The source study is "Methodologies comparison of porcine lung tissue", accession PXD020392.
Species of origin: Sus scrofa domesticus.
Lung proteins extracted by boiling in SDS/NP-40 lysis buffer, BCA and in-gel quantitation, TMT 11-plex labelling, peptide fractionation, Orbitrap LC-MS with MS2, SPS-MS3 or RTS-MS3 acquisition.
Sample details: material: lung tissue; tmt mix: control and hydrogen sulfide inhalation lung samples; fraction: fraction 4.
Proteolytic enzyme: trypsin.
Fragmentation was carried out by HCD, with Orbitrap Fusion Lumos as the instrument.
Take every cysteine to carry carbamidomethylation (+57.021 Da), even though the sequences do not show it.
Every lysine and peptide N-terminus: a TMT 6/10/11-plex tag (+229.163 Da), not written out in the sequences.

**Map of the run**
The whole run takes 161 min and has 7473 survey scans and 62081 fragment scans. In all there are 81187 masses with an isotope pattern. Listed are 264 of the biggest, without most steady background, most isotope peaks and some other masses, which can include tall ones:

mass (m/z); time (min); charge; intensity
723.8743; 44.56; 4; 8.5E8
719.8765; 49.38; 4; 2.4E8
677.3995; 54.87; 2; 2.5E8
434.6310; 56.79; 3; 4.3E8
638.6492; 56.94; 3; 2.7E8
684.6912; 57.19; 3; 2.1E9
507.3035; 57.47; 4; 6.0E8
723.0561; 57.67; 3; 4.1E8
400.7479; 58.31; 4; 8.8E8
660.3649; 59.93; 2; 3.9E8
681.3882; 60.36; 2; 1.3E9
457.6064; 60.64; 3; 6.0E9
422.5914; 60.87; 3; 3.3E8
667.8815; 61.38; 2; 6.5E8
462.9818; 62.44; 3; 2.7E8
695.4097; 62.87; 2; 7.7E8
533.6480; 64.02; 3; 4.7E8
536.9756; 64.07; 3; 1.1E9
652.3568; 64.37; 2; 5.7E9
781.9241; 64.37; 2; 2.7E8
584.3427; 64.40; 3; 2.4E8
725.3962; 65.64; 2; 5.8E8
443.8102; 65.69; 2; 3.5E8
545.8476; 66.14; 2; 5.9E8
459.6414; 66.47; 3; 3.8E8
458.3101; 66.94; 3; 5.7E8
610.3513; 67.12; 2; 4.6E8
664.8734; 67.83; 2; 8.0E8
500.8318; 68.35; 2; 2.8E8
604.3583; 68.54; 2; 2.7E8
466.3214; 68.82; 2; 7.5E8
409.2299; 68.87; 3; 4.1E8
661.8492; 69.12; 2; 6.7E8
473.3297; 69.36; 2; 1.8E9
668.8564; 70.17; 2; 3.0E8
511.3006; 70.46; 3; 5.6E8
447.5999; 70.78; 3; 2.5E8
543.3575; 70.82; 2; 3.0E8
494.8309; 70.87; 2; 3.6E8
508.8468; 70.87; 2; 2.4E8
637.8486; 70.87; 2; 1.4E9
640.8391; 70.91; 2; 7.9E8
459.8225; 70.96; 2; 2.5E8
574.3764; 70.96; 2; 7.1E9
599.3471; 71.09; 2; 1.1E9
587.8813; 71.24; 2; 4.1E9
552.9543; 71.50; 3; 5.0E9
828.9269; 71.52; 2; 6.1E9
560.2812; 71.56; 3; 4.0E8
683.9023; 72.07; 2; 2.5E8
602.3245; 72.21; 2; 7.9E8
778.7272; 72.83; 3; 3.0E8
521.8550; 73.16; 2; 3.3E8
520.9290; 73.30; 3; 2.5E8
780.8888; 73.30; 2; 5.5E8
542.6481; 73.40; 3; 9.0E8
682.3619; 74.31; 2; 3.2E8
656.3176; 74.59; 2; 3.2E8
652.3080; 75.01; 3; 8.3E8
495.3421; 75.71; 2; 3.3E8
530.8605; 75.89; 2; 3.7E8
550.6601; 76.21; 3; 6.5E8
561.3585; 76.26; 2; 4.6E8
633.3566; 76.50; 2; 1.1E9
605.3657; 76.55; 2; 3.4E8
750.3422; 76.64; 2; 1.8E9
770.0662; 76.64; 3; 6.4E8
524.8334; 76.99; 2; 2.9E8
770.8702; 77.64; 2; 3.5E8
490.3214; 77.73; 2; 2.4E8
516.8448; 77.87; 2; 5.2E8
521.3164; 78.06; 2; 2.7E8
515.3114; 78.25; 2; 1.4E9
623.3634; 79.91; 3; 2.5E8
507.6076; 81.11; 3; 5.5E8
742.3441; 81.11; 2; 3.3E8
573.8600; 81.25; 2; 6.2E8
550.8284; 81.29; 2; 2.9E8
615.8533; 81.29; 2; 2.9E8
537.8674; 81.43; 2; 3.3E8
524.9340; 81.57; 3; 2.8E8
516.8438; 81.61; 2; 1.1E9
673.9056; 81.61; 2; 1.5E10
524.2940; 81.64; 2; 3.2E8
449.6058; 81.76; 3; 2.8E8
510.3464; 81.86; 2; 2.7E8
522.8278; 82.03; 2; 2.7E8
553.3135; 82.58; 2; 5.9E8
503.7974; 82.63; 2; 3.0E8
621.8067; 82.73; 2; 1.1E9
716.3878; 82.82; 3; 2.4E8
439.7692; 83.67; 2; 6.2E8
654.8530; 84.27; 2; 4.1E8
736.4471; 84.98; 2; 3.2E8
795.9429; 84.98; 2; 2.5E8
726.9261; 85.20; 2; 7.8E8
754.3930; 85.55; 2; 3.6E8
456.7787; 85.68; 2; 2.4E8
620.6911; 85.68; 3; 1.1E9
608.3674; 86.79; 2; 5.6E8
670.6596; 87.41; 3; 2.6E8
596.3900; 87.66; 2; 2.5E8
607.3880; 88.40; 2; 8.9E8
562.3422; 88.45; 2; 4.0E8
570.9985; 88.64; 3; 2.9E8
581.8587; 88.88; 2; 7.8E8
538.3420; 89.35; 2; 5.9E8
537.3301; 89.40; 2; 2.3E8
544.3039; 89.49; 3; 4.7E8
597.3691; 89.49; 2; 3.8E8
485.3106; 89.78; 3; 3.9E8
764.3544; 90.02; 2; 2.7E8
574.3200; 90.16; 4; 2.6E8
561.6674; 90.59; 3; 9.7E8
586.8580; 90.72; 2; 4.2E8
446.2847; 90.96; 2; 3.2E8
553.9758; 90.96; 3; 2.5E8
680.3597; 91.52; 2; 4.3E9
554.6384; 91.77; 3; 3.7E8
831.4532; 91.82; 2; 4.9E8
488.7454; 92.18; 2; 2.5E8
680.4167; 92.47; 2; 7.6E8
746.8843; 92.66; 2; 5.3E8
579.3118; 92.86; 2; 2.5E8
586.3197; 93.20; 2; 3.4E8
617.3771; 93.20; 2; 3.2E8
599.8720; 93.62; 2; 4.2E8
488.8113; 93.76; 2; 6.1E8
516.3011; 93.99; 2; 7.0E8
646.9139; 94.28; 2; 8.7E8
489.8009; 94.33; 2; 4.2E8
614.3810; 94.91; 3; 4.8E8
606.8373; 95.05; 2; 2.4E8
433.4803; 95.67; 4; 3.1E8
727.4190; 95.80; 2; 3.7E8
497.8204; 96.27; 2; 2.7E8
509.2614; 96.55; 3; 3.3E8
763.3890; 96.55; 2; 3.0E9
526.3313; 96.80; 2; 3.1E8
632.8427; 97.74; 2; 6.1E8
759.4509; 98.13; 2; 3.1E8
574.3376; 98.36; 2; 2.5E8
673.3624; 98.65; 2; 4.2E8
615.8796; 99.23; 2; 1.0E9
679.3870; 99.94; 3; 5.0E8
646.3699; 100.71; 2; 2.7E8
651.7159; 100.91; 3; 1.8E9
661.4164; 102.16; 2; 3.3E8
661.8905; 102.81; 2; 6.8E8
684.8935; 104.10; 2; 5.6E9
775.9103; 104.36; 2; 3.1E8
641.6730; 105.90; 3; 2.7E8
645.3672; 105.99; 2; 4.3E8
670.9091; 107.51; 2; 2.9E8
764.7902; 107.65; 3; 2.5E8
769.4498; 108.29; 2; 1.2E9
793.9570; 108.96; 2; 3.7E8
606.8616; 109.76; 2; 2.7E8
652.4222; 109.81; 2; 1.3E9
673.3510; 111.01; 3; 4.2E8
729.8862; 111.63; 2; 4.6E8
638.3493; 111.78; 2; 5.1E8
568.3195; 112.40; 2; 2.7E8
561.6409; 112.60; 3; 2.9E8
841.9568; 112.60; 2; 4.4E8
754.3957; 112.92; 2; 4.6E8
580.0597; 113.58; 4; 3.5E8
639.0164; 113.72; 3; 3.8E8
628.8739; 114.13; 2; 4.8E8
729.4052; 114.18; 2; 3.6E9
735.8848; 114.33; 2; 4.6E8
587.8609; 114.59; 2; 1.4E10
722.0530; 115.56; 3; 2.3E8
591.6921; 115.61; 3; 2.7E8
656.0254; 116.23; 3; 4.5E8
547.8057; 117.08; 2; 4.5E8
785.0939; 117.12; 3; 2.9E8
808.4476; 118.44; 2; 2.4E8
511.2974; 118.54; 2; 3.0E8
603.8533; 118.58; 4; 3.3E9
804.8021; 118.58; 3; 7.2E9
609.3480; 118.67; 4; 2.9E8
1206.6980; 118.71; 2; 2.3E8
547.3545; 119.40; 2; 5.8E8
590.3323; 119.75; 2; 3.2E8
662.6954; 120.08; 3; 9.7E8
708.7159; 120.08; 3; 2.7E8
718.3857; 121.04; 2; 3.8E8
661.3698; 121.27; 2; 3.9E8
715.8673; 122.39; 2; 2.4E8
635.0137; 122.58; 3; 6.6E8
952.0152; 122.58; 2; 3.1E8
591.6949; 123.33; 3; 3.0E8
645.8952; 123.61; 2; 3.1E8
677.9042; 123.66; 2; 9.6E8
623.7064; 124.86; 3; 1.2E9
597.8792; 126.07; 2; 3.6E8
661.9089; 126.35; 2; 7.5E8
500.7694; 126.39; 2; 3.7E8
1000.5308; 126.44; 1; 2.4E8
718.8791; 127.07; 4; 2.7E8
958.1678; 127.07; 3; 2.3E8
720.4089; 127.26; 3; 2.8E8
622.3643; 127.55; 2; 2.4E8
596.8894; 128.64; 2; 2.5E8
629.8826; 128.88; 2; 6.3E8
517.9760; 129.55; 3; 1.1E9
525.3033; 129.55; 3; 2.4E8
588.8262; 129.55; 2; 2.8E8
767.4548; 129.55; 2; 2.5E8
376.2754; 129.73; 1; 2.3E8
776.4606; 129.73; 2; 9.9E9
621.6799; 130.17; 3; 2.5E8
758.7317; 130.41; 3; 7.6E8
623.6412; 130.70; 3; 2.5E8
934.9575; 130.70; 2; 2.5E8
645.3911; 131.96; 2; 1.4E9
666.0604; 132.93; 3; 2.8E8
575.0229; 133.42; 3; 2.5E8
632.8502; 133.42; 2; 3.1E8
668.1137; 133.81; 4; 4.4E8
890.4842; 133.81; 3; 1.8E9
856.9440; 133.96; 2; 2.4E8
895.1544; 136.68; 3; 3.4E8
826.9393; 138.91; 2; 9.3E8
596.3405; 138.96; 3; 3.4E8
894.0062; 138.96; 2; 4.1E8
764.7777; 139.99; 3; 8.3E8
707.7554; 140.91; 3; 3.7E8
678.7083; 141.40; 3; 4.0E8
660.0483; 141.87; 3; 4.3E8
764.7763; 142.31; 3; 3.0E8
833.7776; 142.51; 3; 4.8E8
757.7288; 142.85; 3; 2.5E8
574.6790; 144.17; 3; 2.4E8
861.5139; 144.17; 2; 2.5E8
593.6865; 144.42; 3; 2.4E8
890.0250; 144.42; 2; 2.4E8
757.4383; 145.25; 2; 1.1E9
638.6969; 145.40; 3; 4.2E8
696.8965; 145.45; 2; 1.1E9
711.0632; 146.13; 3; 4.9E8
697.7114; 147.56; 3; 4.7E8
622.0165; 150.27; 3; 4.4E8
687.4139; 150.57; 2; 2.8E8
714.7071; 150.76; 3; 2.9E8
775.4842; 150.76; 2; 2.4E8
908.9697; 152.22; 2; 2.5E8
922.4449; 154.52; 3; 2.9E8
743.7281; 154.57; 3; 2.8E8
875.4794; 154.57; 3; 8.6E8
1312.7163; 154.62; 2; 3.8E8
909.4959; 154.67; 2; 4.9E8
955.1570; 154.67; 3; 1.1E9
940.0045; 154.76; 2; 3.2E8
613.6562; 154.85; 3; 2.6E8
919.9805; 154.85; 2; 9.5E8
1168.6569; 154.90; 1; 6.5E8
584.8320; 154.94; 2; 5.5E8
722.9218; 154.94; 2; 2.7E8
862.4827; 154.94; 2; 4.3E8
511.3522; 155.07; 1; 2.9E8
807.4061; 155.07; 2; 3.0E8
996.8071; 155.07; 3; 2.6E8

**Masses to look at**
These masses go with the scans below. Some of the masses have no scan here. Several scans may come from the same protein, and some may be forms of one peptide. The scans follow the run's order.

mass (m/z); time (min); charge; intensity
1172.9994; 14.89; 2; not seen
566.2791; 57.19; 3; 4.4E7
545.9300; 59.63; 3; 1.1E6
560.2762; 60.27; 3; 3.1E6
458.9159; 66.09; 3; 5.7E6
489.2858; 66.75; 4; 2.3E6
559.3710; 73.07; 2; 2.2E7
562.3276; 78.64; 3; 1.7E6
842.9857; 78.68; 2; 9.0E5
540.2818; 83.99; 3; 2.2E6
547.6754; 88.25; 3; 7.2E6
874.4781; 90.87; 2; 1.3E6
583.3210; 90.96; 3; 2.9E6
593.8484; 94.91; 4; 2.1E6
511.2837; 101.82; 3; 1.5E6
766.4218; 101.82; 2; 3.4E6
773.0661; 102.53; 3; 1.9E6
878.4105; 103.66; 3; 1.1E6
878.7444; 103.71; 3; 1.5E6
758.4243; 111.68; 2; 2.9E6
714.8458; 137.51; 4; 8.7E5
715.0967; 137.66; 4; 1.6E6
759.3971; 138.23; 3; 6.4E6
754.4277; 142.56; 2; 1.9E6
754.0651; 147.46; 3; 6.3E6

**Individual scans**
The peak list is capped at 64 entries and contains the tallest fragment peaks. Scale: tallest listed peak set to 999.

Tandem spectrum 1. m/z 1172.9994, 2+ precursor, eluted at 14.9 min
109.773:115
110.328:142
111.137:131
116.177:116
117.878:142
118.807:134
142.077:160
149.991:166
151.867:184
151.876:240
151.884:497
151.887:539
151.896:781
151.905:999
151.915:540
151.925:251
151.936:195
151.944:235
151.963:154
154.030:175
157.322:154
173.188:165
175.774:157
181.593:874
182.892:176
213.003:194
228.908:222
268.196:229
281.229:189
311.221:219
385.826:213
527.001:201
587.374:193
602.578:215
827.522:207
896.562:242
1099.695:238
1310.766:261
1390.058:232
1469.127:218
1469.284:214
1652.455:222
Peaks accounted for: no assignments
ID: no reliable match

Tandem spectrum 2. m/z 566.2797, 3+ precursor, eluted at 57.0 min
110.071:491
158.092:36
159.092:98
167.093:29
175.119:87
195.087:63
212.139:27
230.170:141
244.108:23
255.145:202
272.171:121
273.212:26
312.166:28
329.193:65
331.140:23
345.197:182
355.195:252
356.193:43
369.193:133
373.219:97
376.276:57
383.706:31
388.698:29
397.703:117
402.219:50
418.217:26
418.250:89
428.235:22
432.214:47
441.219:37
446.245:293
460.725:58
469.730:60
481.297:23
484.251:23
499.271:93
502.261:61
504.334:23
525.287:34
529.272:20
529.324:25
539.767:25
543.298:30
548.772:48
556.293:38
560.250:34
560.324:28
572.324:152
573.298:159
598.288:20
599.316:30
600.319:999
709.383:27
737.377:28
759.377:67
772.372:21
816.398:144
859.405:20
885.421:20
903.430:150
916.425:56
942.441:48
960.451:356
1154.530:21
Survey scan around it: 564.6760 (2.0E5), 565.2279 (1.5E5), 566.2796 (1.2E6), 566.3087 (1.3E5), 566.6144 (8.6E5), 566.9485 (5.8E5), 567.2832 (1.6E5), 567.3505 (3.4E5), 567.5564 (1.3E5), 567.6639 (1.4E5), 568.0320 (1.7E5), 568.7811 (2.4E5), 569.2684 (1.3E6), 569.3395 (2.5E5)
Peaks accounted for:
mz,ion
175.119,y1
272.171,y2
373.219,y3
502.261,y4
573.298,y5
759.377,y6
816.398,y7
903.430,y8
960.451,y9
1154.530,y11
345.197,b1
446.245,b2
543.298,b3
600.319,b4
737.377,b5
369.193,b5 2+
397.703,b6 2+
441.219,b7 2+
469.730,b8 2+
598.288,b10 2+
158.092,y1-NH3
255.145,y2-NH3
356.193,y3-NH3
484.251,y4-H2O
885.421,y8-H2O
942.441,y9-H2O
428.235,b2-H2O
525.287,b3-H2O
388.698,b6-H2O 2+
432.214,b7-H2O 2+
460.725,b8-H2O 2+
418.250,a2
572.324,a4
709.383,a5
167.093,internal GH-CO
195.087,internal GH
244.108,internal GW
331.140,internal SGW
110.071,imm. H
159.092,imm. W
230.170,whole tag
ID: DTPGHGSGWAETPR [99%]
Source protein: Splicing factor 3B subunit 1 (SF3B1, A0A0B8RVI6)

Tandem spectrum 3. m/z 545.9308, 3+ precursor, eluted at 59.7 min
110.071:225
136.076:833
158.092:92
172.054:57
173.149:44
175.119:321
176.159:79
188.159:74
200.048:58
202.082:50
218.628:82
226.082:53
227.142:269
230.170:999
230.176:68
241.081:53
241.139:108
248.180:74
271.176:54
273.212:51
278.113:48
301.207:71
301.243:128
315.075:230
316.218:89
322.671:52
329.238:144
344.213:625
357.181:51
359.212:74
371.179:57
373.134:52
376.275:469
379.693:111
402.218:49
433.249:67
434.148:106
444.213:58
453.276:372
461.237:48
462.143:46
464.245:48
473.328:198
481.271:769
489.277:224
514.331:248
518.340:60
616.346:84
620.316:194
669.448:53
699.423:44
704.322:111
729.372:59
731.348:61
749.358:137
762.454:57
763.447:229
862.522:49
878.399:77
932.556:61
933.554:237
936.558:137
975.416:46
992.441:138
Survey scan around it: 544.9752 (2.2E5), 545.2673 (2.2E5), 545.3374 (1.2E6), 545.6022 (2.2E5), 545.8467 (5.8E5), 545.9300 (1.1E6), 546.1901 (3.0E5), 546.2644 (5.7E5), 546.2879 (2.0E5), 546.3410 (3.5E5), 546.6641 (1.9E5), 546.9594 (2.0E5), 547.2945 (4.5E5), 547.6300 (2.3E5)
Peaks accounted for:
mz,ion
175.119,y1
489.277,y4
620.316,y5
749.358,y6
878.399,y7
992.441,y8
344.213,b1
481.271,b2
241.139,b2 2+
322.671,b3 2+
379.693,b4 2+
444.213,b5 2+
158.092,y1-NH3
271.176,y2-NH3
975.416,y8-NH3
464.245,b2-NH3
371.179,b4-NH3 2+
316.218,a1
453.276,a2
616.346,a3
202.082,internal SN
278.113,internal YN
373.134,internal NEE
110.071,imm. H
136.076,imm. Y
230.170,whole tag
ID: NHYNEEMSNLR [99%]
Source protein: Desmoplakin (A0A480EUM4)

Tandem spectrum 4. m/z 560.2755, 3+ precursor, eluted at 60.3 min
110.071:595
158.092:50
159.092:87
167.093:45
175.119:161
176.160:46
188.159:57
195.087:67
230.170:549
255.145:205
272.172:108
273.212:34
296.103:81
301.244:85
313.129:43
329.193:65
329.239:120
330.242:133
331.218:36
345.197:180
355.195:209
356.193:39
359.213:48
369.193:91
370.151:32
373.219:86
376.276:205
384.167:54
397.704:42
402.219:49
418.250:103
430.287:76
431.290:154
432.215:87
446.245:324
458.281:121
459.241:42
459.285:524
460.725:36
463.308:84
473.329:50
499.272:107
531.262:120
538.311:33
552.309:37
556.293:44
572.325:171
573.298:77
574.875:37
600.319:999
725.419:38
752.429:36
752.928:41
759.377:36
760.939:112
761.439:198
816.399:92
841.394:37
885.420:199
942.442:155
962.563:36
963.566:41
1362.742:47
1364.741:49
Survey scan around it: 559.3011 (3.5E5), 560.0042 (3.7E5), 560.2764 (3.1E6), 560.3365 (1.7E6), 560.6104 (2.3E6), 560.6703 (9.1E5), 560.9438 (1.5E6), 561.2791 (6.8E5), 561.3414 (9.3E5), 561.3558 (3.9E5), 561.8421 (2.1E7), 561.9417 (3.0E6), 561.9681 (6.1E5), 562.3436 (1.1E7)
Relative to scan 2, this peptide measures about 18.01 Da lighter. Recurring here: that scan's b5 2+, b6 2+, y1, y2, y3, y5, y6 and y7. Shifted by that mass, divided by the ion's charge: scan 2's b7 2+ to 432.215, b8 2+ to 460.725, y8 to 885.420, y9 to 942.442.
Peaks accounted for:
mz,ion
175.119,y1
272.172,y2
373.219,y3
573.298,y5
759.377,y6
816.399,y7
885.420,y8
942.442,y9
345.197,b1
446.245,b2
600.319,b4
369.193,b5 2+
397.704,b6 2+
432.215,b7 2+
460.725,b8 2+
158.092,y1-NH3
255.145,y2-NH3
356.193,y3-NH3
418.250,a2
572.325,a4
167.093,internal GH-CO
195.087,internal GH
313.129,internal S[-18.0106]GW
370.151,internal GS[-18.0106]GW
384.167,internal S[-18.0106]GWA
110.071,imm. H
159.092,imm. W
230.170,whole tag
ID: DTPGHGS[-18.0106]GWAETPR [90%]
Source protein: Splicing factor 3B subunit 1 (SF3B1, A0A0B8RVI6)

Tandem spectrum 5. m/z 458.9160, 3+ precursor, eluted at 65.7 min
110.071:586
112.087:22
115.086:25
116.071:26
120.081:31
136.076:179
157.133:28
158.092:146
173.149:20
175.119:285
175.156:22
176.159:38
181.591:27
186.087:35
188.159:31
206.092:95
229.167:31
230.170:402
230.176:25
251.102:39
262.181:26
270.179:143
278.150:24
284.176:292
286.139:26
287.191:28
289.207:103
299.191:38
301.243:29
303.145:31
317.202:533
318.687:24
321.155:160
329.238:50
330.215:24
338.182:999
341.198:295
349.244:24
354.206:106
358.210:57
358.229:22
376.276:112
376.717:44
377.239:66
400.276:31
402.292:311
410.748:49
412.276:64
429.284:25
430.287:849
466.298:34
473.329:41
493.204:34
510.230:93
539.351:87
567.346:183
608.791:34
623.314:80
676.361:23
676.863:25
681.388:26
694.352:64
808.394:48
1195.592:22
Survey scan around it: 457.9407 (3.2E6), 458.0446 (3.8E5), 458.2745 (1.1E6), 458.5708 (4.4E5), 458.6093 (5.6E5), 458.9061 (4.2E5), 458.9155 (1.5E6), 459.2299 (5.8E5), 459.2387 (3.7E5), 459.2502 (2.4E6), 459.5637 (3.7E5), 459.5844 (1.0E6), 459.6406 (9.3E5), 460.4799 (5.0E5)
Peaks accounted for:
mz,ion
175.119,y1
338.182,y2
510.230,y4
623.314,y5
694.352,y6
808.394,y7
317.202,b1
430.287,b2
567.346,b3
284.176,b3 2+
681.388,b4
341.198,b4 2+
376.717,b5 2+
158.092,y1-NH3
321.155,y2-NH3
493.204,y4-NH3
412.276,b2-H2O
289.207,a1
402.292,a2
539.351,a3
186.087,internal NA
286.139,internal IGD
110.071,imm. H
112.087,imm. R-NH3
136.076,imm. Y
230.170,whole tag
ID: SLHNAIGDYR [99%]
Source protein: Desmoplakin (A0A480EUM4)

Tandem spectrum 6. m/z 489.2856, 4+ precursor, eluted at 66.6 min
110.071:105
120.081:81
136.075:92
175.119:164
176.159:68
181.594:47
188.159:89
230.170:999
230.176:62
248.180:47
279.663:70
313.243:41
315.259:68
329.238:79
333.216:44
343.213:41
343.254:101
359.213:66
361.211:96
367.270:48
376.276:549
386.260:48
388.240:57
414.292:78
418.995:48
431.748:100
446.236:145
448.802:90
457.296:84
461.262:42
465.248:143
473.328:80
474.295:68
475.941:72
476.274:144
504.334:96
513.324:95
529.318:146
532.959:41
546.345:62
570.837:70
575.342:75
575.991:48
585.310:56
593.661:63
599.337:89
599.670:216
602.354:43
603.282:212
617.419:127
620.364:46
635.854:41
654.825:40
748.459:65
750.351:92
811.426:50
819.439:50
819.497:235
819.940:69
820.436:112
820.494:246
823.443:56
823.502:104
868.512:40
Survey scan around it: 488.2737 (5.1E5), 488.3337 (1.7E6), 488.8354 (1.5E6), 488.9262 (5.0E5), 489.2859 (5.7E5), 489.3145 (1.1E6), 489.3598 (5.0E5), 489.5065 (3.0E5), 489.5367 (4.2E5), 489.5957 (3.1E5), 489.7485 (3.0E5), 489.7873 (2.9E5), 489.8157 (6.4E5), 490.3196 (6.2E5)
Peaks accounted for:
mz,ion
376.276,y1
367.270,y2 2+
448.802,y3 2+
513.324,y4 2+
570.837,y5 2+
475.941,y7 3+
343.254,b1
414.292,b2
529.318,b3
343.213,b4 2+
465.248,b6 2+
315.259,a1
136.075,imm. Y
230.170,whole tag
ID: IADREDEYKK [99%]
Source protein: Splicing factor 3B subunit 1 (SF3B1, A0A0B8RVI6)

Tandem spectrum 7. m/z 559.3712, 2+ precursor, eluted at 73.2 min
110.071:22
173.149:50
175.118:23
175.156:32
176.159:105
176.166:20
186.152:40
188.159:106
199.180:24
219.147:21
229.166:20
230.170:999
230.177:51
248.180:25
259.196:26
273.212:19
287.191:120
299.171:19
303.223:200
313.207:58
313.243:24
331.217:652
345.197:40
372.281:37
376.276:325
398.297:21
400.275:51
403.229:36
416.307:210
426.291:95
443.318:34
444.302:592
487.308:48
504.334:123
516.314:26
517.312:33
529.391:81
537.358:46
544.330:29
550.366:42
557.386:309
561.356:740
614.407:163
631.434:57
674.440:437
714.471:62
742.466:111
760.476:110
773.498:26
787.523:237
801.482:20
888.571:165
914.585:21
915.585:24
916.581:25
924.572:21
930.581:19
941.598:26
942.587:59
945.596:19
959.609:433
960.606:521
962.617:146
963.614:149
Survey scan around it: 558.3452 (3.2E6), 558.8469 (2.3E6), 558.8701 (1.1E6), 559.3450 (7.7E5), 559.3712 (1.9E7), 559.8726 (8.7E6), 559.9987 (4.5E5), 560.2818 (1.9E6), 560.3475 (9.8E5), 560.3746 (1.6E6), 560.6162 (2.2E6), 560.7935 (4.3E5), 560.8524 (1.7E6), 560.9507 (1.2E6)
Peaks accounted for:
mz,ion
376.276,y1
504.334,y3
561.356,y4
674.440,y5
787.523,y6
331.217,b1
444.302,b2
557.386,b3
614.407,b4
742.466,b6
487.308,y3-NH3
544.330,y4-NH3
426.291,b2-H2O
303.223,a1
416.307,a2
529.391,a3
714.471,a6
550.366,parent-H2O 2+
299.171,internal LGAG
230.170,whole tag
ID: TLLGAGK [65%]; alternatively TLGLAGK [5%]

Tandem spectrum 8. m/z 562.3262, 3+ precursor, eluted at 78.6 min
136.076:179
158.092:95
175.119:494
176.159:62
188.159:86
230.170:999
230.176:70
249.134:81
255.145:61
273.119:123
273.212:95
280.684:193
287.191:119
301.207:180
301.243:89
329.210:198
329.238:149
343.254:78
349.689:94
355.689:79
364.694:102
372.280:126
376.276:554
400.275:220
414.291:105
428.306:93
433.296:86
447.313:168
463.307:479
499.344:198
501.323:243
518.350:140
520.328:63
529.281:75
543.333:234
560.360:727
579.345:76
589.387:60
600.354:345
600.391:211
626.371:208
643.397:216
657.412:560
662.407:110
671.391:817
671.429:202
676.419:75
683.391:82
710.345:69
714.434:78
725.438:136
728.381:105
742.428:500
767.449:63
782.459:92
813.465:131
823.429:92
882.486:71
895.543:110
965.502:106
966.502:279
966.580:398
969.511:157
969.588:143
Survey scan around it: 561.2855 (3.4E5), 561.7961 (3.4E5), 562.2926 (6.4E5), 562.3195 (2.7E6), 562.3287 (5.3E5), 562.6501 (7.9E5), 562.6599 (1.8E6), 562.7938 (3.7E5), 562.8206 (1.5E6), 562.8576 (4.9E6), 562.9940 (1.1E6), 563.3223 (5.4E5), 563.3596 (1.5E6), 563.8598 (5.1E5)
Peaks accounted for:
mz,ion
376.276,y1
463.307,y2
560.360,y3
280.684,y3 2+
657.412,y4
329.210,y4 2+
329.238,b1
428.306,b2
543.333,b3
600.354,b4
671.391,b5
742.428,b6
813.465,b7
882.486,b8-H2O
301.243,a1
643.397,a5
714.434,a6
230.170,whole tag
ID: VVN[+0.9840]GAAASQPPSK [99%]
Source protein: Splicing factor 3B subunit 1 (SF3B1, A0A0B8RVI6)

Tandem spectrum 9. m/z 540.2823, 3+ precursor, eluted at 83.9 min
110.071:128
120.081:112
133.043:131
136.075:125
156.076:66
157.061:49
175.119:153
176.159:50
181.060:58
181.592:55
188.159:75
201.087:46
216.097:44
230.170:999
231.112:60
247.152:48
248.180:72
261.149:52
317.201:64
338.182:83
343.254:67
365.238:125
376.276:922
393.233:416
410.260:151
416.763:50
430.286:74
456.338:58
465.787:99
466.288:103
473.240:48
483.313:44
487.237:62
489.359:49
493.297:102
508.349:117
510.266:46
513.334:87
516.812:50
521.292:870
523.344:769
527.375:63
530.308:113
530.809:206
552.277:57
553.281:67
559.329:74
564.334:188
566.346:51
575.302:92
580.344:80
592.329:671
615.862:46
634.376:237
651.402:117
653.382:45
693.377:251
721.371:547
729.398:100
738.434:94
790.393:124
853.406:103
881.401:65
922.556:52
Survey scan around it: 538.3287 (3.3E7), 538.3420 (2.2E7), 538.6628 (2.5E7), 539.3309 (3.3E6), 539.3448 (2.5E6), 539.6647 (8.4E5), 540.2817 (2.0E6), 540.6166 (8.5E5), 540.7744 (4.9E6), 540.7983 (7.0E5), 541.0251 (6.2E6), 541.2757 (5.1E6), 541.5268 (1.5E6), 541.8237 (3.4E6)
Peaks accounted for:
mz,ion
376.276,y1
523.344,y2
651.402,y3
738.434,y4
393.233,b1
521.292,b2
592.329,b3
721.371,b4
881.401,b5
634.376,y3-NH3
575.302,b3-NH3
365.238,a1
493.297,a2
564.334,a3
693.377,a4
853.406,a5
201.087,internal AE
216.097,internal SQ
120.081,imm. F
133.043,imm. C(cam)
136.075,imm. Y
230.170,whole tag
ID: YQAECSQFK [99%]
Source protein: Desmoplakin (A0A480EUM4)

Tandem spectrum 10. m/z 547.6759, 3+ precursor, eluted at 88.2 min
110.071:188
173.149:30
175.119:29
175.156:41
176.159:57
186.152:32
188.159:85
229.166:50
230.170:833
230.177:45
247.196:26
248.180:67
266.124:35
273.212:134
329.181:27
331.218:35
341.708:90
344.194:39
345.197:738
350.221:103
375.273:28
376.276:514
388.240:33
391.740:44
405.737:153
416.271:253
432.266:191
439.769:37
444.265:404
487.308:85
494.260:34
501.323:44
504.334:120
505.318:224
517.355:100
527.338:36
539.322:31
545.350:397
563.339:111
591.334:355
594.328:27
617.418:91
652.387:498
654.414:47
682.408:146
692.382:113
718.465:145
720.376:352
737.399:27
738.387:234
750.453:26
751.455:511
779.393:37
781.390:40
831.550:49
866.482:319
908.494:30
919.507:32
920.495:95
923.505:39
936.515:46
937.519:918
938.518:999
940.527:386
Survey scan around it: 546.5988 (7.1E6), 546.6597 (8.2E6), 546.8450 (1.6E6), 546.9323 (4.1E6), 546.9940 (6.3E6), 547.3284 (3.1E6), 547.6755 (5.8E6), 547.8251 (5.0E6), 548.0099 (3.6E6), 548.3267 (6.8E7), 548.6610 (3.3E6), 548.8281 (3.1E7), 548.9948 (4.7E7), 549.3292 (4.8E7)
Peaks accounted for:
mz,ion
376.276,y1
504.334,y2
617.418,y3
718.465,y4
831.550,y5
331.218,b1
432.266,b2
545.350,b3
682.408,b4
341.708,b4 2+
405.737,b5 2+
487.308,y2-NH3
527.338,b3-H2O
517.355,a3
654.414,a4
110.071,imm. H
230.170,whole tag
ID: TTIHQLTLQK [99%]
Source protein: Desmoplakin (A0A480EUM4)

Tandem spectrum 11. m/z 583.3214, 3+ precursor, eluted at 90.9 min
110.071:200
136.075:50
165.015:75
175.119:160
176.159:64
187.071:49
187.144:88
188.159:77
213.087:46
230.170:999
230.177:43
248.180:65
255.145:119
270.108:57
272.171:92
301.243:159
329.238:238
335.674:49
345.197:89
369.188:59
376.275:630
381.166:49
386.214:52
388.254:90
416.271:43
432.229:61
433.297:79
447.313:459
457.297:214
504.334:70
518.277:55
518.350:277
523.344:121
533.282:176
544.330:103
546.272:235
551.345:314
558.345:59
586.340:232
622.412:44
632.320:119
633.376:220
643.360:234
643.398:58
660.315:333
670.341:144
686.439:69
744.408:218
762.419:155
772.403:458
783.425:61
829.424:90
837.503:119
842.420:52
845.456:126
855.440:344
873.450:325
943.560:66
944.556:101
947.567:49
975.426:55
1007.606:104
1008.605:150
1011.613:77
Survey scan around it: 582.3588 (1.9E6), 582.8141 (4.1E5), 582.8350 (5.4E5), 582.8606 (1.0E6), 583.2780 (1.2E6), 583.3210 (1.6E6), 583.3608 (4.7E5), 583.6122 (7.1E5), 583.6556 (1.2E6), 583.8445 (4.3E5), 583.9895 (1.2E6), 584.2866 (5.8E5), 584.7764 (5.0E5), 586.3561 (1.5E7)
Peaks accounted for:
mz,ion
376.275,y1
447.313,y2
518.350,y3
633.376,y4
762.419,y5
329.238,b1
457.297,b2
586.340,b3
643.360,b4
772.403,b5
873.450,b6
744.408,y5-H2O
855.440,b6-H2O
301.243,a1
558.345,a3
845.456,a6
187.071,internal EG
230.170,whole tag
ID: VQEGETIEDAAK [99%]
Source protein: Oxidized purine nucleoside triphosphate hydrolase (A0A4X1TJ36)

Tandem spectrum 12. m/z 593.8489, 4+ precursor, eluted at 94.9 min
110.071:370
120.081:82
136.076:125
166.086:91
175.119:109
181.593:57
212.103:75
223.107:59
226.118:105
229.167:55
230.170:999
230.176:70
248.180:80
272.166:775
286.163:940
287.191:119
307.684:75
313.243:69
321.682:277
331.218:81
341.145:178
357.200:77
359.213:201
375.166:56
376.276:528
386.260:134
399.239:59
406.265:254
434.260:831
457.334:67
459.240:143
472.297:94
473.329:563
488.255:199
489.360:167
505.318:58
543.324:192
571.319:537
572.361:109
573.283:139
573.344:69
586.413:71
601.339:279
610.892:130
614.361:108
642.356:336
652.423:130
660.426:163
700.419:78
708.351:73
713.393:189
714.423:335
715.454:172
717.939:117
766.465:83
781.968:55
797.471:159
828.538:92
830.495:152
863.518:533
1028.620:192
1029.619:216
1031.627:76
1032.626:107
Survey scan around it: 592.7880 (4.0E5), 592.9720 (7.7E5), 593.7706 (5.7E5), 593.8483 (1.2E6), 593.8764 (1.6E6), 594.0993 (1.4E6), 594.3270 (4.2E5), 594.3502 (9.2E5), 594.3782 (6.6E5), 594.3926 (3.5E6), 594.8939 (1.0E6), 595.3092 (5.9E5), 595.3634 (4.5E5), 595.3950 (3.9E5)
Peaks accounted for:
mz,ion
376.276,y1
489.360,y2
652.423,y3
766.465,y4
863.518,y5
610.892,y6 2+
660.426,y7 2+
717.939,y8 2+
781.968,y9 2+
830.495,y10 2+
287.191,b1
434.260,b2
571.319,b3
286.163,b3 2+
642.356,b4
321.682,b4 2+
713.393,b5
357.200,b5 2+
406.265,a2
543.324,a3
614.361,a4
212.103,internal PN
226.118,internal PQ
341.145,internal PQD
375.166,internal PNY
457.334,internal VK
572.361,internal DVK
700.419,internal QDVK
797.471,internal PQDVK
110.071,imm. H
120.081,imm. F
136.076,imm. Y
230.170,whole tag
ID: GFHAAPQDVKPNYLK [99%]
Source protein: MMS19 nucleotide excision repair protein (A0A8D1EHB5)

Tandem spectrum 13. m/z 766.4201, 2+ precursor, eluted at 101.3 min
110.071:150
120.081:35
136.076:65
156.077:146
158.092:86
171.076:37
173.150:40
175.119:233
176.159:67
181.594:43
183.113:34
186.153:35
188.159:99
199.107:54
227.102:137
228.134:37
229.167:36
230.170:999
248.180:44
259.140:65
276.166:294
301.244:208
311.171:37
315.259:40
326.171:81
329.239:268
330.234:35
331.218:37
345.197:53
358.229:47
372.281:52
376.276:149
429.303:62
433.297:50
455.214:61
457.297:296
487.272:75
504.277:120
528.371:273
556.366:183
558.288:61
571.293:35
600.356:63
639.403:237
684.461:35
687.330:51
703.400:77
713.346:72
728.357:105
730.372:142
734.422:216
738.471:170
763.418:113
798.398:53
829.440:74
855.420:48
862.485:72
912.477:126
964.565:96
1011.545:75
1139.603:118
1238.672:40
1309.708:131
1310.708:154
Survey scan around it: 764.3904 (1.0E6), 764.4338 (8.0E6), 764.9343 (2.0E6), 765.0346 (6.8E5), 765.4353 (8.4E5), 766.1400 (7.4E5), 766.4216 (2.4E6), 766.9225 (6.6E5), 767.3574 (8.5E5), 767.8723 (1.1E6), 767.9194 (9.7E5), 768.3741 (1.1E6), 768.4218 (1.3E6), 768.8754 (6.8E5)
Peaks accounted for:
mz,ion
175.119,y1
276.166,y2
504.277,y4
730.372,y6
829.440,y7
329.239,b1
457.297,b2
556.366,b3
703.400,b4
158.092,y1-NH3
259.140,y2-NH3
713.346,y6-NH3
912.477,y8-CH4SO
1139.603,y10-CH4SO
639.403,b4-CH4SO
738.471,b5-CH4SO
964.565,b7-CH4SO
1011.545,b7-NH3
1238.672,b9-H2O
301.244,a1
429.303,a2
528.371,a3
734.422,parent-CH4SO 2+
326.171,internal VPE
455.214,internal PEVE
230.170,whole tag
ID: VQVM[+15.9949]VPEVETR [99%]
Source protein: Nodal modulator 1 (LOC100626015, A0A4X1VMQ1)

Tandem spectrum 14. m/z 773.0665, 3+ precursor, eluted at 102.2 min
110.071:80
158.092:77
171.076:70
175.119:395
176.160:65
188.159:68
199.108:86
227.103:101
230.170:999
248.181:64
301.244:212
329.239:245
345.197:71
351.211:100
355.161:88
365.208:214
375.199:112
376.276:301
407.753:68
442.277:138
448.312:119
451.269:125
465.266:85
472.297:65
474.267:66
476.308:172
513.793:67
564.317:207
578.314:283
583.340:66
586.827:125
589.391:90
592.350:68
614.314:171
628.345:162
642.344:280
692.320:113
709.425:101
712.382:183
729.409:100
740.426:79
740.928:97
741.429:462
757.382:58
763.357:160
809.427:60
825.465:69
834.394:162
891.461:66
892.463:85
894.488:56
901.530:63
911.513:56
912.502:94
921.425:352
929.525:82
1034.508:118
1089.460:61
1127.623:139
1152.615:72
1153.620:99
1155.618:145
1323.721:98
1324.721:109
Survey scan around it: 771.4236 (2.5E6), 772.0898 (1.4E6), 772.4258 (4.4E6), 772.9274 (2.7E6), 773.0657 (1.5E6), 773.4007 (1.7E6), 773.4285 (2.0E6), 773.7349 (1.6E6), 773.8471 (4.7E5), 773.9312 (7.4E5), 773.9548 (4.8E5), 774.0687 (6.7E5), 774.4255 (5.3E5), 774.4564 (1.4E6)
Peaks accounted for:
mz,ion
175.119,y1
375.199,y3
692.320,y6
763.357,y7
834.394,y8
921.425,y9
1034.508,y10
345.197,b1
729.409,b4
365.208,b4 2+
929.525,b6
465.266,b6 2+
513.793,b7 2+
1155.618,b8
578.314,b8 2+
642.344,b9 2+
158.092,y1-NH3
583.340,b3-NH3
712.382,b4-NH3
825.465,b5-NH3
911.513,b6-H2O
912.502,b6-NH3
901.530,a6
1127.623,a8
355.161,internal PEQ
230.170,whole tag
ID: DRVEISPEQLSAASTEAER [99%]
Source protein: Lys-63-specific deubiquitinase (A0A480V5W3)

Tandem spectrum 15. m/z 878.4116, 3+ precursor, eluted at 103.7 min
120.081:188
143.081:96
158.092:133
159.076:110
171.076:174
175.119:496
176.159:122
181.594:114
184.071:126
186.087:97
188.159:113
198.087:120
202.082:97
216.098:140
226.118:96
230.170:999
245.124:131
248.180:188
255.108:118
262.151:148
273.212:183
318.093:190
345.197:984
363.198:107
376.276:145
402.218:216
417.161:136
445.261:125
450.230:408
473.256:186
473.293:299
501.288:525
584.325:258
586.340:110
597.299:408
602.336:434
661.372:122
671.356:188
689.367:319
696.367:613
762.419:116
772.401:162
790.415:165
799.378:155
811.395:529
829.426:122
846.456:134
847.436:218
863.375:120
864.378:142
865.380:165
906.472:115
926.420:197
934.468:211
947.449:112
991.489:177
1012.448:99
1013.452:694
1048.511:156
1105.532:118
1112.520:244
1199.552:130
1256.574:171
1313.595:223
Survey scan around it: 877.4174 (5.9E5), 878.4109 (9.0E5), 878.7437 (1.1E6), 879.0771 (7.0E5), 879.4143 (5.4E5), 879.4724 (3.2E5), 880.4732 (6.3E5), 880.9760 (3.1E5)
Peaks accounted for:
mz,ion
175.119,y1
262.151,y2
363.198,y3
450.230,y4
597.299,y5
696.367,y6
811.395,y7
926.420,y8
1013.452,y9
1112.520,y10
1199.552,y11
1256.574,y12
1313.595,y13
345.197,b1
402.218,b2
501.288,b3
602.336,b4
689.367,b5
790.415,b6
847.436,b7
934.468,b8
991.489,b9
1048.511,b10
1105.532,b11
158.092,y1-NH3
245.124,y2-NH3
584.325,b4-H2O
671.356,b5-H2O
772.401,b6-H2O
829.426,b7-H2O
473.293,a3
661.372,a5
762.419,a6
906.472,a8
159.076,internal TG
184.071,internal GSG-H2O
198.087,internal GGT-H2O
202.082,internal GSG
216.098,internal GGT
318.093,internal SDD
417.161,internal VSDD
120.081,imm. F
230.170,whole tag
ID: N[+0.9840]GVTSTGSGGGGGTGGSVSDDVFSTSR [99%]
Source protein: Desmoplakin (A0A480EUM4)

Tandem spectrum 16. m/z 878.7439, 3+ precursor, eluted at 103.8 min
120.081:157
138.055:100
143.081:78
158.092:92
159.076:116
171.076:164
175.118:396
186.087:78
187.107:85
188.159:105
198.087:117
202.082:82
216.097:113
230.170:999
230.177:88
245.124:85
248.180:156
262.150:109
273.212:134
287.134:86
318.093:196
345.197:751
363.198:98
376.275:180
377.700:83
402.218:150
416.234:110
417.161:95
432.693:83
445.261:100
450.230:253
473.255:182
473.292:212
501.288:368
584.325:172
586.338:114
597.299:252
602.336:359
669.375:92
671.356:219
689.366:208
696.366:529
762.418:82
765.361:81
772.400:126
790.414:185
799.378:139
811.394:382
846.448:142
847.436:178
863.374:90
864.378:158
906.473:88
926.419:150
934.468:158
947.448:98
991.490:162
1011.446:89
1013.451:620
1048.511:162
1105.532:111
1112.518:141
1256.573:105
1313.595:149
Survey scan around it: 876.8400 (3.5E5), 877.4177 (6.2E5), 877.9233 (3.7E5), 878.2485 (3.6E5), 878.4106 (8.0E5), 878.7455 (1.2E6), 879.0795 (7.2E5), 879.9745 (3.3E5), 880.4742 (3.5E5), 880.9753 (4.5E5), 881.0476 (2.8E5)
Peaks accounted for:
mz,ion
175.118,y1
262.150,y2
363.198,y3
450.230,y4
597.299,y5
696.366,y6
811.394,y7
926.419,y8
1013.451,y9
1112.518,y10
1256.573,y12
1313.595,y13
345.197,b1
402.218,b2
501.288,b3
602.336,b4
689.366,b5
790.414,b6
847.436,b7
934.468,b8
991.490,b9
1048.511,b10
1105.532,b11
158.092,y1-NH3
245.124,y2-NH3
584.325,b4-H2O
671.356,b5-H2O
772.400,b6-H2O
473.292,a3
762.418,a6
906.473,a8
159.076,internal TG
187.107,internal SV
198.087,internal GGT-H2O
202.082,internal GSG
216.097,internal GGT
318.093,internal SDD
417.161,internal VSDD
120.081,imm. F
230.170,whole tag
ID: N[+0.9840]GVTSTGSGGGGGTGGSVSDDVFSTSR as its M+1 isotope [90%]
Source protein: Desmoplakin (A0A480EUM4)

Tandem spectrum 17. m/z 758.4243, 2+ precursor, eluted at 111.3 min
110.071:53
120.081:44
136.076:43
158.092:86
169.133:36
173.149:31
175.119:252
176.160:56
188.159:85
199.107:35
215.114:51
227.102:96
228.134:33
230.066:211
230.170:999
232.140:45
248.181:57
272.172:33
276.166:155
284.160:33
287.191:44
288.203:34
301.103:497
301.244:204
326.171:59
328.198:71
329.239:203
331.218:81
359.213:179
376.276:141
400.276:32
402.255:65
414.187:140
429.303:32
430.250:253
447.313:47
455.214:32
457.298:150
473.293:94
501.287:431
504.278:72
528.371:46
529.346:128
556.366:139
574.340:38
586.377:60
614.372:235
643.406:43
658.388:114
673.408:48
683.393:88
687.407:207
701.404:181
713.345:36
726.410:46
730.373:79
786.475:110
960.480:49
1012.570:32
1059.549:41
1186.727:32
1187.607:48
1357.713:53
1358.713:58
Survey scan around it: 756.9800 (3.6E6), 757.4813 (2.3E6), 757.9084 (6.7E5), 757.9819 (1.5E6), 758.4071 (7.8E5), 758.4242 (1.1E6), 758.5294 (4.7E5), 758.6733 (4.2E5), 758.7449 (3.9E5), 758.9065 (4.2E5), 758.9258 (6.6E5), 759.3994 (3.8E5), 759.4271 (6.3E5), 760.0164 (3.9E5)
Against scan 13, the neutral mass is about 15.99 Da lighter. Shared peaks include that scan's b1, b2, b3, y1, y2, y4 and y6. Moved by the same mass: scan 13's b4 to 687.407.
Peaks accounted for:
mz,ion
175.119,y1
276.166,y2
504.278,y4
730.373,y6
960.480,y8
1059.549,y9
1187.607,y10
329.239,b1
457.298,b2
556.366,b3
687.407,b4
786.475,b5
1012.570,b7
158.092,y1-NH3
713.345,y6-NH3
301.244,a1
429.303,a2
528.371,a3
326.171,internal VPE
455.214,internal PEVE
230.170,whole tag
ID: VQVMVPEVETR [99%]
Source protein: Nodal modulator 1 (LOC100626015, A0A4X1VMQ1)

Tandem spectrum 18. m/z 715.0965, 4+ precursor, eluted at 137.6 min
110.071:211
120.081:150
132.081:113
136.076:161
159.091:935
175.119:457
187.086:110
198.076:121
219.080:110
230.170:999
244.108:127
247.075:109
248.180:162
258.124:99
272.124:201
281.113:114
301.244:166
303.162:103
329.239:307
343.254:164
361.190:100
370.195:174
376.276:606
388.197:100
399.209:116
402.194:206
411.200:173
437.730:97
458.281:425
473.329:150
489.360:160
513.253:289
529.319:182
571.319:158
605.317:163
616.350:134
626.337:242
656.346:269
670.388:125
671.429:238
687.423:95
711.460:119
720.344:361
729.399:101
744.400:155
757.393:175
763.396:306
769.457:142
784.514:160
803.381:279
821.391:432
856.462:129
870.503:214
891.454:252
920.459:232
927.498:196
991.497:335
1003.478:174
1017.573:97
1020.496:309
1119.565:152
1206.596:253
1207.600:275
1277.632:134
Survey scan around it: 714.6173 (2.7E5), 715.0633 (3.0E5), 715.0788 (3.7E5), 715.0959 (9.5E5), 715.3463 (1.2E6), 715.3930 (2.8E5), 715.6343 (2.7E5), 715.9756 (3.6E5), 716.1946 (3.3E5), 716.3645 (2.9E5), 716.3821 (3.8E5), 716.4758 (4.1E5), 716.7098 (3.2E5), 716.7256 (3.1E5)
Peaks accounted for:
mz,ion
175.119,y1
399.209,y3
513.253,y4
626.337,y5
763.396,y6
891.454,y7
1020.496,y8
1119.565,y9
1206.596,y10
1277.632,y11
329.239,b1
458.281,b2
605.317,b3
720.344,b4
821.391,b5
920.459,b6
991.497,b7
1003.478,y8-NH3
656.346,b4-CH4SO
757.393,b5-CH4SO
803.381,b5-H2O
856.462,b6-CH4SO
927.498,b7-CH4SO
301.244,a1
219.080,internal DM-CO
244.108,internal WG
247.075,internal DM
258.124,internal AW
272.124,internal GVD
110.071,imm. H
159.091,imm. W
230.170,whole tag
1207.600,y10 M+1
ID: VEM[+15.9949]DTVAWGVDMASVEQHINSHR as its M+1 isotope [99%]
Source protein: Desmoplakin (A0A480EUM4)

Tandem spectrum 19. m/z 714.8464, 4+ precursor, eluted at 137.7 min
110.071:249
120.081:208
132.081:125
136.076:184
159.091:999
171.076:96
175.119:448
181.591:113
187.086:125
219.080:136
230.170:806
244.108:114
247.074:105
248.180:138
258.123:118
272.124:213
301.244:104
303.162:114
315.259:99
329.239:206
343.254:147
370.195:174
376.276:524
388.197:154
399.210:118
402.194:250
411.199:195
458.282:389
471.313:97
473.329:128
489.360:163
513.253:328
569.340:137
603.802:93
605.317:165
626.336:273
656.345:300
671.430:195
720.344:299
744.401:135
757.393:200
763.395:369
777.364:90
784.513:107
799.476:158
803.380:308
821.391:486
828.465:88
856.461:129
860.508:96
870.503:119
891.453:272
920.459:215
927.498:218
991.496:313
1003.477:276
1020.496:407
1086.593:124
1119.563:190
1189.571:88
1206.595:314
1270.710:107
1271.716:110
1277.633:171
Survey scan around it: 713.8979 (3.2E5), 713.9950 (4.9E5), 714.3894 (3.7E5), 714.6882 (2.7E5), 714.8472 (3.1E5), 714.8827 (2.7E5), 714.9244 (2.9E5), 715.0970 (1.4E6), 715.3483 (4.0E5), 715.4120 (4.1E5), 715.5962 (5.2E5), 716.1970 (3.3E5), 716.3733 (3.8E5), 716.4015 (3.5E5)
Peaks accounted for:
mz,ion
175.119,y1
399.210,y3
513.253,y4
626.336,y5
763.395,y6
891.453,y7
1020.496,y8
1119.563,y9
1206.595,y10
603.802,y10 2+
1277.633,y11
329.239,b1
458.282,b2
605.317,b3
720.344,b4
821.391,b5
920.459,b6
991.496,b7
1003.477,y8-NH3
1189.571,y10-NH3
656.345,b4-CH4SO
757.393,b5-CH4SO
803.380,b5-H2O
856.461,b6-CH4SO
927.498,b7-CH4SO
301.244,a1
219.080,internal DM-CO
244.108,internal WG
247.074,internal DM
258.123,internal AW
272.124,internal GVD
110.071,imm. H
159.091,imm. W
230.170,whole tag
ID: VEM[+15.9949]DTVAWGVDMASVEQHINSHR [99%]
Source protein: Desmoplakin (A0A480EUM4)

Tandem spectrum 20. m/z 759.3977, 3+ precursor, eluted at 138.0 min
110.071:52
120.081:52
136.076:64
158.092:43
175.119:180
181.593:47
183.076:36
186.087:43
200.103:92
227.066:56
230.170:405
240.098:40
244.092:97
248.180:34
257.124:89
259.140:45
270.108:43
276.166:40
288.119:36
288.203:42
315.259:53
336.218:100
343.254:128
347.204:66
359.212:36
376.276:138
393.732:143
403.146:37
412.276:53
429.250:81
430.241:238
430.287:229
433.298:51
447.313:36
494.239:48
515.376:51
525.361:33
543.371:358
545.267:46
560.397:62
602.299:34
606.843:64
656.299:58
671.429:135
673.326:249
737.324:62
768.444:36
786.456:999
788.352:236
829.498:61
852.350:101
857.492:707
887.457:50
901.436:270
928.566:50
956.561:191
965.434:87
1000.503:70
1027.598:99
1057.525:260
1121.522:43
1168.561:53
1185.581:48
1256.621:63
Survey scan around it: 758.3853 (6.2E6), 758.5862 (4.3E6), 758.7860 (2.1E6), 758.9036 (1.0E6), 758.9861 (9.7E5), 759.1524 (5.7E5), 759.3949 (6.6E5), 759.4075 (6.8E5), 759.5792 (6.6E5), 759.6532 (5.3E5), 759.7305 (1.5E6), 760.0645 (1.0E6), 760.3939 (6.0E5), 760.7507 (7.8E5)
Peaks accounted for:
mz,ion
175.119,y1
276.166,y2
347.204,y3
494.239,y4
737.324,y6
852.350,y7
965.434,y8
1121.522,y10
343.254,b1
430.287,b2
543.371,b3
671.429,b4
786.456,b5
857.492,b6
956.561,b7
1027.598,b8
158.092,y1-NH3
259.140,y2-NH3
430.241,y4-CH4SO
545.267,y5-CH4SO
673.326,y6-CH4SO
788.352,y7-CH4SO
901.436,y8-CH4SO
1000.503,y9-CH4SO
1057.525,y10-CH4SO
1185.581,y11-CH4SO
1256.621,y12-CH4SO
412.276,b2-H2O
525.361,b3-H2O
768.444,b5-H2O
315.259,a1
515.376,a3
829.498,a6
928.566,a7
186.087,internal QG
200.103,internal AQ
244.092,internal QD
257.124,internal AQG
230.170,whole tag
ID: LSLQDAVAQGVIDQDM[+15.9949]ATR [99%]
Source protein: Desmoplakin (A0A480EUM4)

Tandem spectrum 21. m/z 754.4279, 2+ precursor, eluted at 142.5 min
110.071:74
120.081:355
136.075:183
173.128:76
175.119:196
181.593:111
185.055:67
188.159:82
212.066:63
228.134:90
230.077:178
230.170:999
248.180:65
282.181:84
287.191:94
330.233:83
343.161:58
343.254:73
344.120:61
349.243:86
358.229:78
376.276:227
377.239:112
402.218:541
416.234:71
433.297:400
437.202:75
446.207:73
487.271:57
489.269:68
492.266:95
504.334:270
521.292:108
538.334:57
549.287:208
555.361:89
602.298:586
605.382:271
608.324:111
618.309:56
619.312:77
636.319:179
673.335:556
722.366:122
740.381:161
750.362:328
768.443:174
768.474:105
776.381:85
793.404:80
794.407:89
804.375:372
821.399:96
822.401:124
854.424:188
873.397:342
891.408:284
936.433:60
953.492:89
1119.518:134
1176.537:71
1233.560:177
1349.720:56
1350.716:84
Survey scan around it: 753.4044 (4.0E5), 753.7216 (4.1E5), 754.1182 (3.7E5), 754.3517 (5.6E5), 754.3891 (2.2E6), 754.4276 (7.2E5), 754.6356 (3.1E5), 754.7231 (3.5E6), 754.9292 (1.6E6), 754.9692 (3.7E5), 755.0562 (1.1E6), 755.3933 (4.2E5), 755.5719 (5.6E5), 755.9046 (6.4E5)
Peaks accounted for:
mz,ion
175.119,y1
555.361,y5
768.474,y7
377.239,b1
740.381,b4
854.424,b5
953.492,b6
538.334,y5-NH3
722.366,b4-H2O
349.243,a1
120.081,imm. F
230.170,whole tag
ID: FFTDNVPALVR [90%]
Source protein: MMS19 nucleotide excision repair protein (A0A8D1EHB5)
Probable co-eluting peptide: GEADAMSLDGGFIYTAGK/3 at m/z 754.39, with y1 376.276, b2 416.234, y2 433.297, b3 487.271, y3 504.334, b4 602.298, y4 605.382, b5 673.335, y5 768.443, b6 804.375, b7 891.408, b9 1119.518, b10 1176.537, b11 1233.560

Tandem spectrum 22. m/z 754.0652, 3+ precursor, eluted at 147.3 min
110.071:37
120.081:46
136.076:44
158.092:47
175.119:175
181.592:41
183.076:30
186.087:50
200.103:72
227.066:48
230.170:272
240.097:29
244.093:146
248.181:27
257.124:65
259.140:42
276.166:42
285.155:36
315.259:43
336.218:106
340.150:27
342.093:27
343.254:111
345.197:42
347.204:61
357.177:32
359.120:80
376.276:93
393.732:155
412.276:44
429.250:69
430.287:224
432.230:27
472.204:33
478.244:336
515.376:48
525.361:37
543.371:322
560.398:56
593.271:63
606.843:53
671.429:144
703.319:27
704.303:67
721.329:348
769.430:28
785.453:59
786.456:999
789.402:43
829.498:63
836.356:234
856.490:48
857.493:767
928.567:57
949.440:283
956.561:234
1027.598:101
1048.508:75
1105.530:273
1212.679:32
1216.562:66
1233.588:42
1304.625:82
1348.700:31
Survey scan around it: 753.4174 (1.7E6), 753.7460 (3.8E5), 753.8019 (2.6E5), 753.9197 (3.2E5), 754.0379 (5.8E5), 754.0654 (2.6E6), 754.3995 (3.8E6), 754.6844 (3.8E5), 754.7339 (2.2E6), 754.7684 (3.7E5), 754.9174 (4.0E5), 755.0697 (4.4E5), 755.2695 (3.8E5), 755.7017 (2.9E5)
Compared with scan 20, the neutral mass is about 16.00 Da lighter. Recurring here: scan 20's b4, b5, b6, b7, b8, y1, y2 and y3. Moved by the same mass: that scan's y4 to 478.244, y6 to 721.329, y7 to 836.356, y8 to 949.440, y10 to 1105.530.
Peaks accounted for:
mz,ion
175.119,y1
276.166,y2
347.204,y3
478.244,y4
593.271,y5
721.329,y6
836.356,y7
949.440,y8
1048.508,y9
1105.530,y10
1233.588,y11
1304.625,y12
343.254,b1
430.287,b2
543.371,b3
671.429,b4
786.456,b5
857.493,b6
956.561,b7
1027.598,b8
1212.679,b10
158.092,y1-NH3
259.140,y2-NH3
703.319,y6-H2O
704.303,y6-NH3
1216.562,y11-NH3
412.276,b2-H2O
525.361,b3-H2O
769.430,b5-NH3
315.259,a1
515.376,a3
829.498,a6
928.567,a7
186.087,internal QG
200.103,internal AQ
244.093,internal QD
257.124,internal AQG
285.155,internal QGV
357.177,internal LQD
359.120,internal DQD
472.204,internal IDQD
230.170,whole tag
ID: LSLQDAVAQGVIDQDMATR [99%]
Source protein: Desmoplakin (A0A480EUM4)

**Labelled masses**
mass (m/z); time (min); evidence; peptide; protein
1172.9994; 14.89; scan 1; unknown; -
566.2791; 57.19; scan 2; DTPGHGSGWAETPR; SF3B1
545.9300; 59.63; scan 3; NHYNEEMSNLR; Desmoplakin (A0A480EUM4)
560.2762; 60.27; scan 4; DTPGHGS[-18.0106]GWAETPR; SF3B1
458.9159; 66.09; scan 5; SLHNAIGDYR; Desmoplakin (A0A480EUM4)
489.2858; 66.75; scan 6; IADREDEYKK; SF3B1
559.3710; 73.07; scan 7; TLLGAGK (uncertain); -
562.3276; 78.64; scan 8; VVN[+0.9840]GAAASQPPSK; SF3B1
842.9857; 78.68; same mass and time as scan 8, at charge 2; VVN[+0.9840]GAAASQPPSK; SF3B1
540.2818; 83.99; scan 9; YQAECSQFK; Desmoplakin (A0A480EUM4)
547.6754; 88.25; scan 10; TTIHQLTLQK; Desmoplakin (A0A480EUM4)
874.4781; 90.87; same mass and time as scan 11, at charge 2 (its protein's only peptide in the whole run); VQEGETIEDAAK; Oxidized purine nucleoside triphosphate hydrolase (A0A4X1TJ36) (rests on one peptide)
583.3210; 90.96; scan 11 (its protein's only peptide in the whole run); VQEGETIEDAAK; Oxidized purine nucleoside triphosphate hydrolase (A0A4X1TJ36) (rests on one peptide)
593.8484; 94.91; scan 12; GFHAAPQDVKPNYLK; MMS19 nucleotide excision repair protein (A0A8D1EHB5)
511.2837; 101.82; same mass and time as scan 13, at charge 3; VQVM[+15.9949]VPEVETR; Nodal modulator 1 (A0A4X1VMQ1)
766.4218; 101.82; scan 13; VQVM[+15.9949]VPEVETR; Nodal modulator 1 (A0A4X1VMQ1)
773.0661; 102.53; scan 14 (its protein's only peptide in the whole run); DRVEISPEQLSAASTEAER; Lys-63-specific deubiquitinase (A0A480V5W3) (rests on one peptide)
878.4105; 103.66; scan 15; N[+0.9840]GVTSTGSGGGGGTGGSVSDDVFSTSR; Desmoplakin (A0A480EUM4)
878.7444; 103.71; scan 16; N[+0.9840]GVTSTGSGGGGGTGGSVSDDVFSTSR as its M+1 isotope; Desmoplakin (A0A480EUM4)
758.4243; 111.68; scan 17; VQVMVPEVETR; Nodal modulator 1 (A0A4X1VMQ1)
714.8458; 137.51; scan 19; VEM[+15.9949]DTVAWGVDMASVEQHINSHR; Desmoplakin (A0A480EUM4)
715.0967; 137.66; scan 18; VEM[+15.9949]DTVAWGVDMASVEQHINSHR as its M+1 isotope; Desmoplakin (A0A480EUM4)
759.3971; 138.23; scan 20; LSLQDAVAQGVIDQDM[+15.9949]ATR; Desmoplakin (A0A480EUM4)
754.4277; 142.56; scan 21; FFTDNVPALVR; MMS19 nucleotide excision repair protein (A0A8D1EHB5)
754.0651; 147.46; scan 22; LSLQDAVAQGVIDQDMATR; Desmoplakin (A0A480EUM4)

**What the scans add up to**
- Scans 2, 4, 6 and 8: 3 peptides of Splicing factor 3B subunit 1 (SF3B1, A0A0B8RVI6). These scans cover residues 112-121, 183-195 and 302-315 of its 1304 residues.
- Scans 3, 5, 9, 10, 15, 16, 18, 19, 20 and 22: 7 peptides of Desmoplakin (A0A480EUM4). These scans cover residues 209-241, 1074-1082, 1206-1216, 1384-1393, 2574-2600 and 2683-2701 of its 2885 residues.
- Scans 12 and 21: 2 peptides of MMS19 nucleotide excision repair protein (A0A8D1EHB5). These scans cover residues 877-902 of its 1039 residues.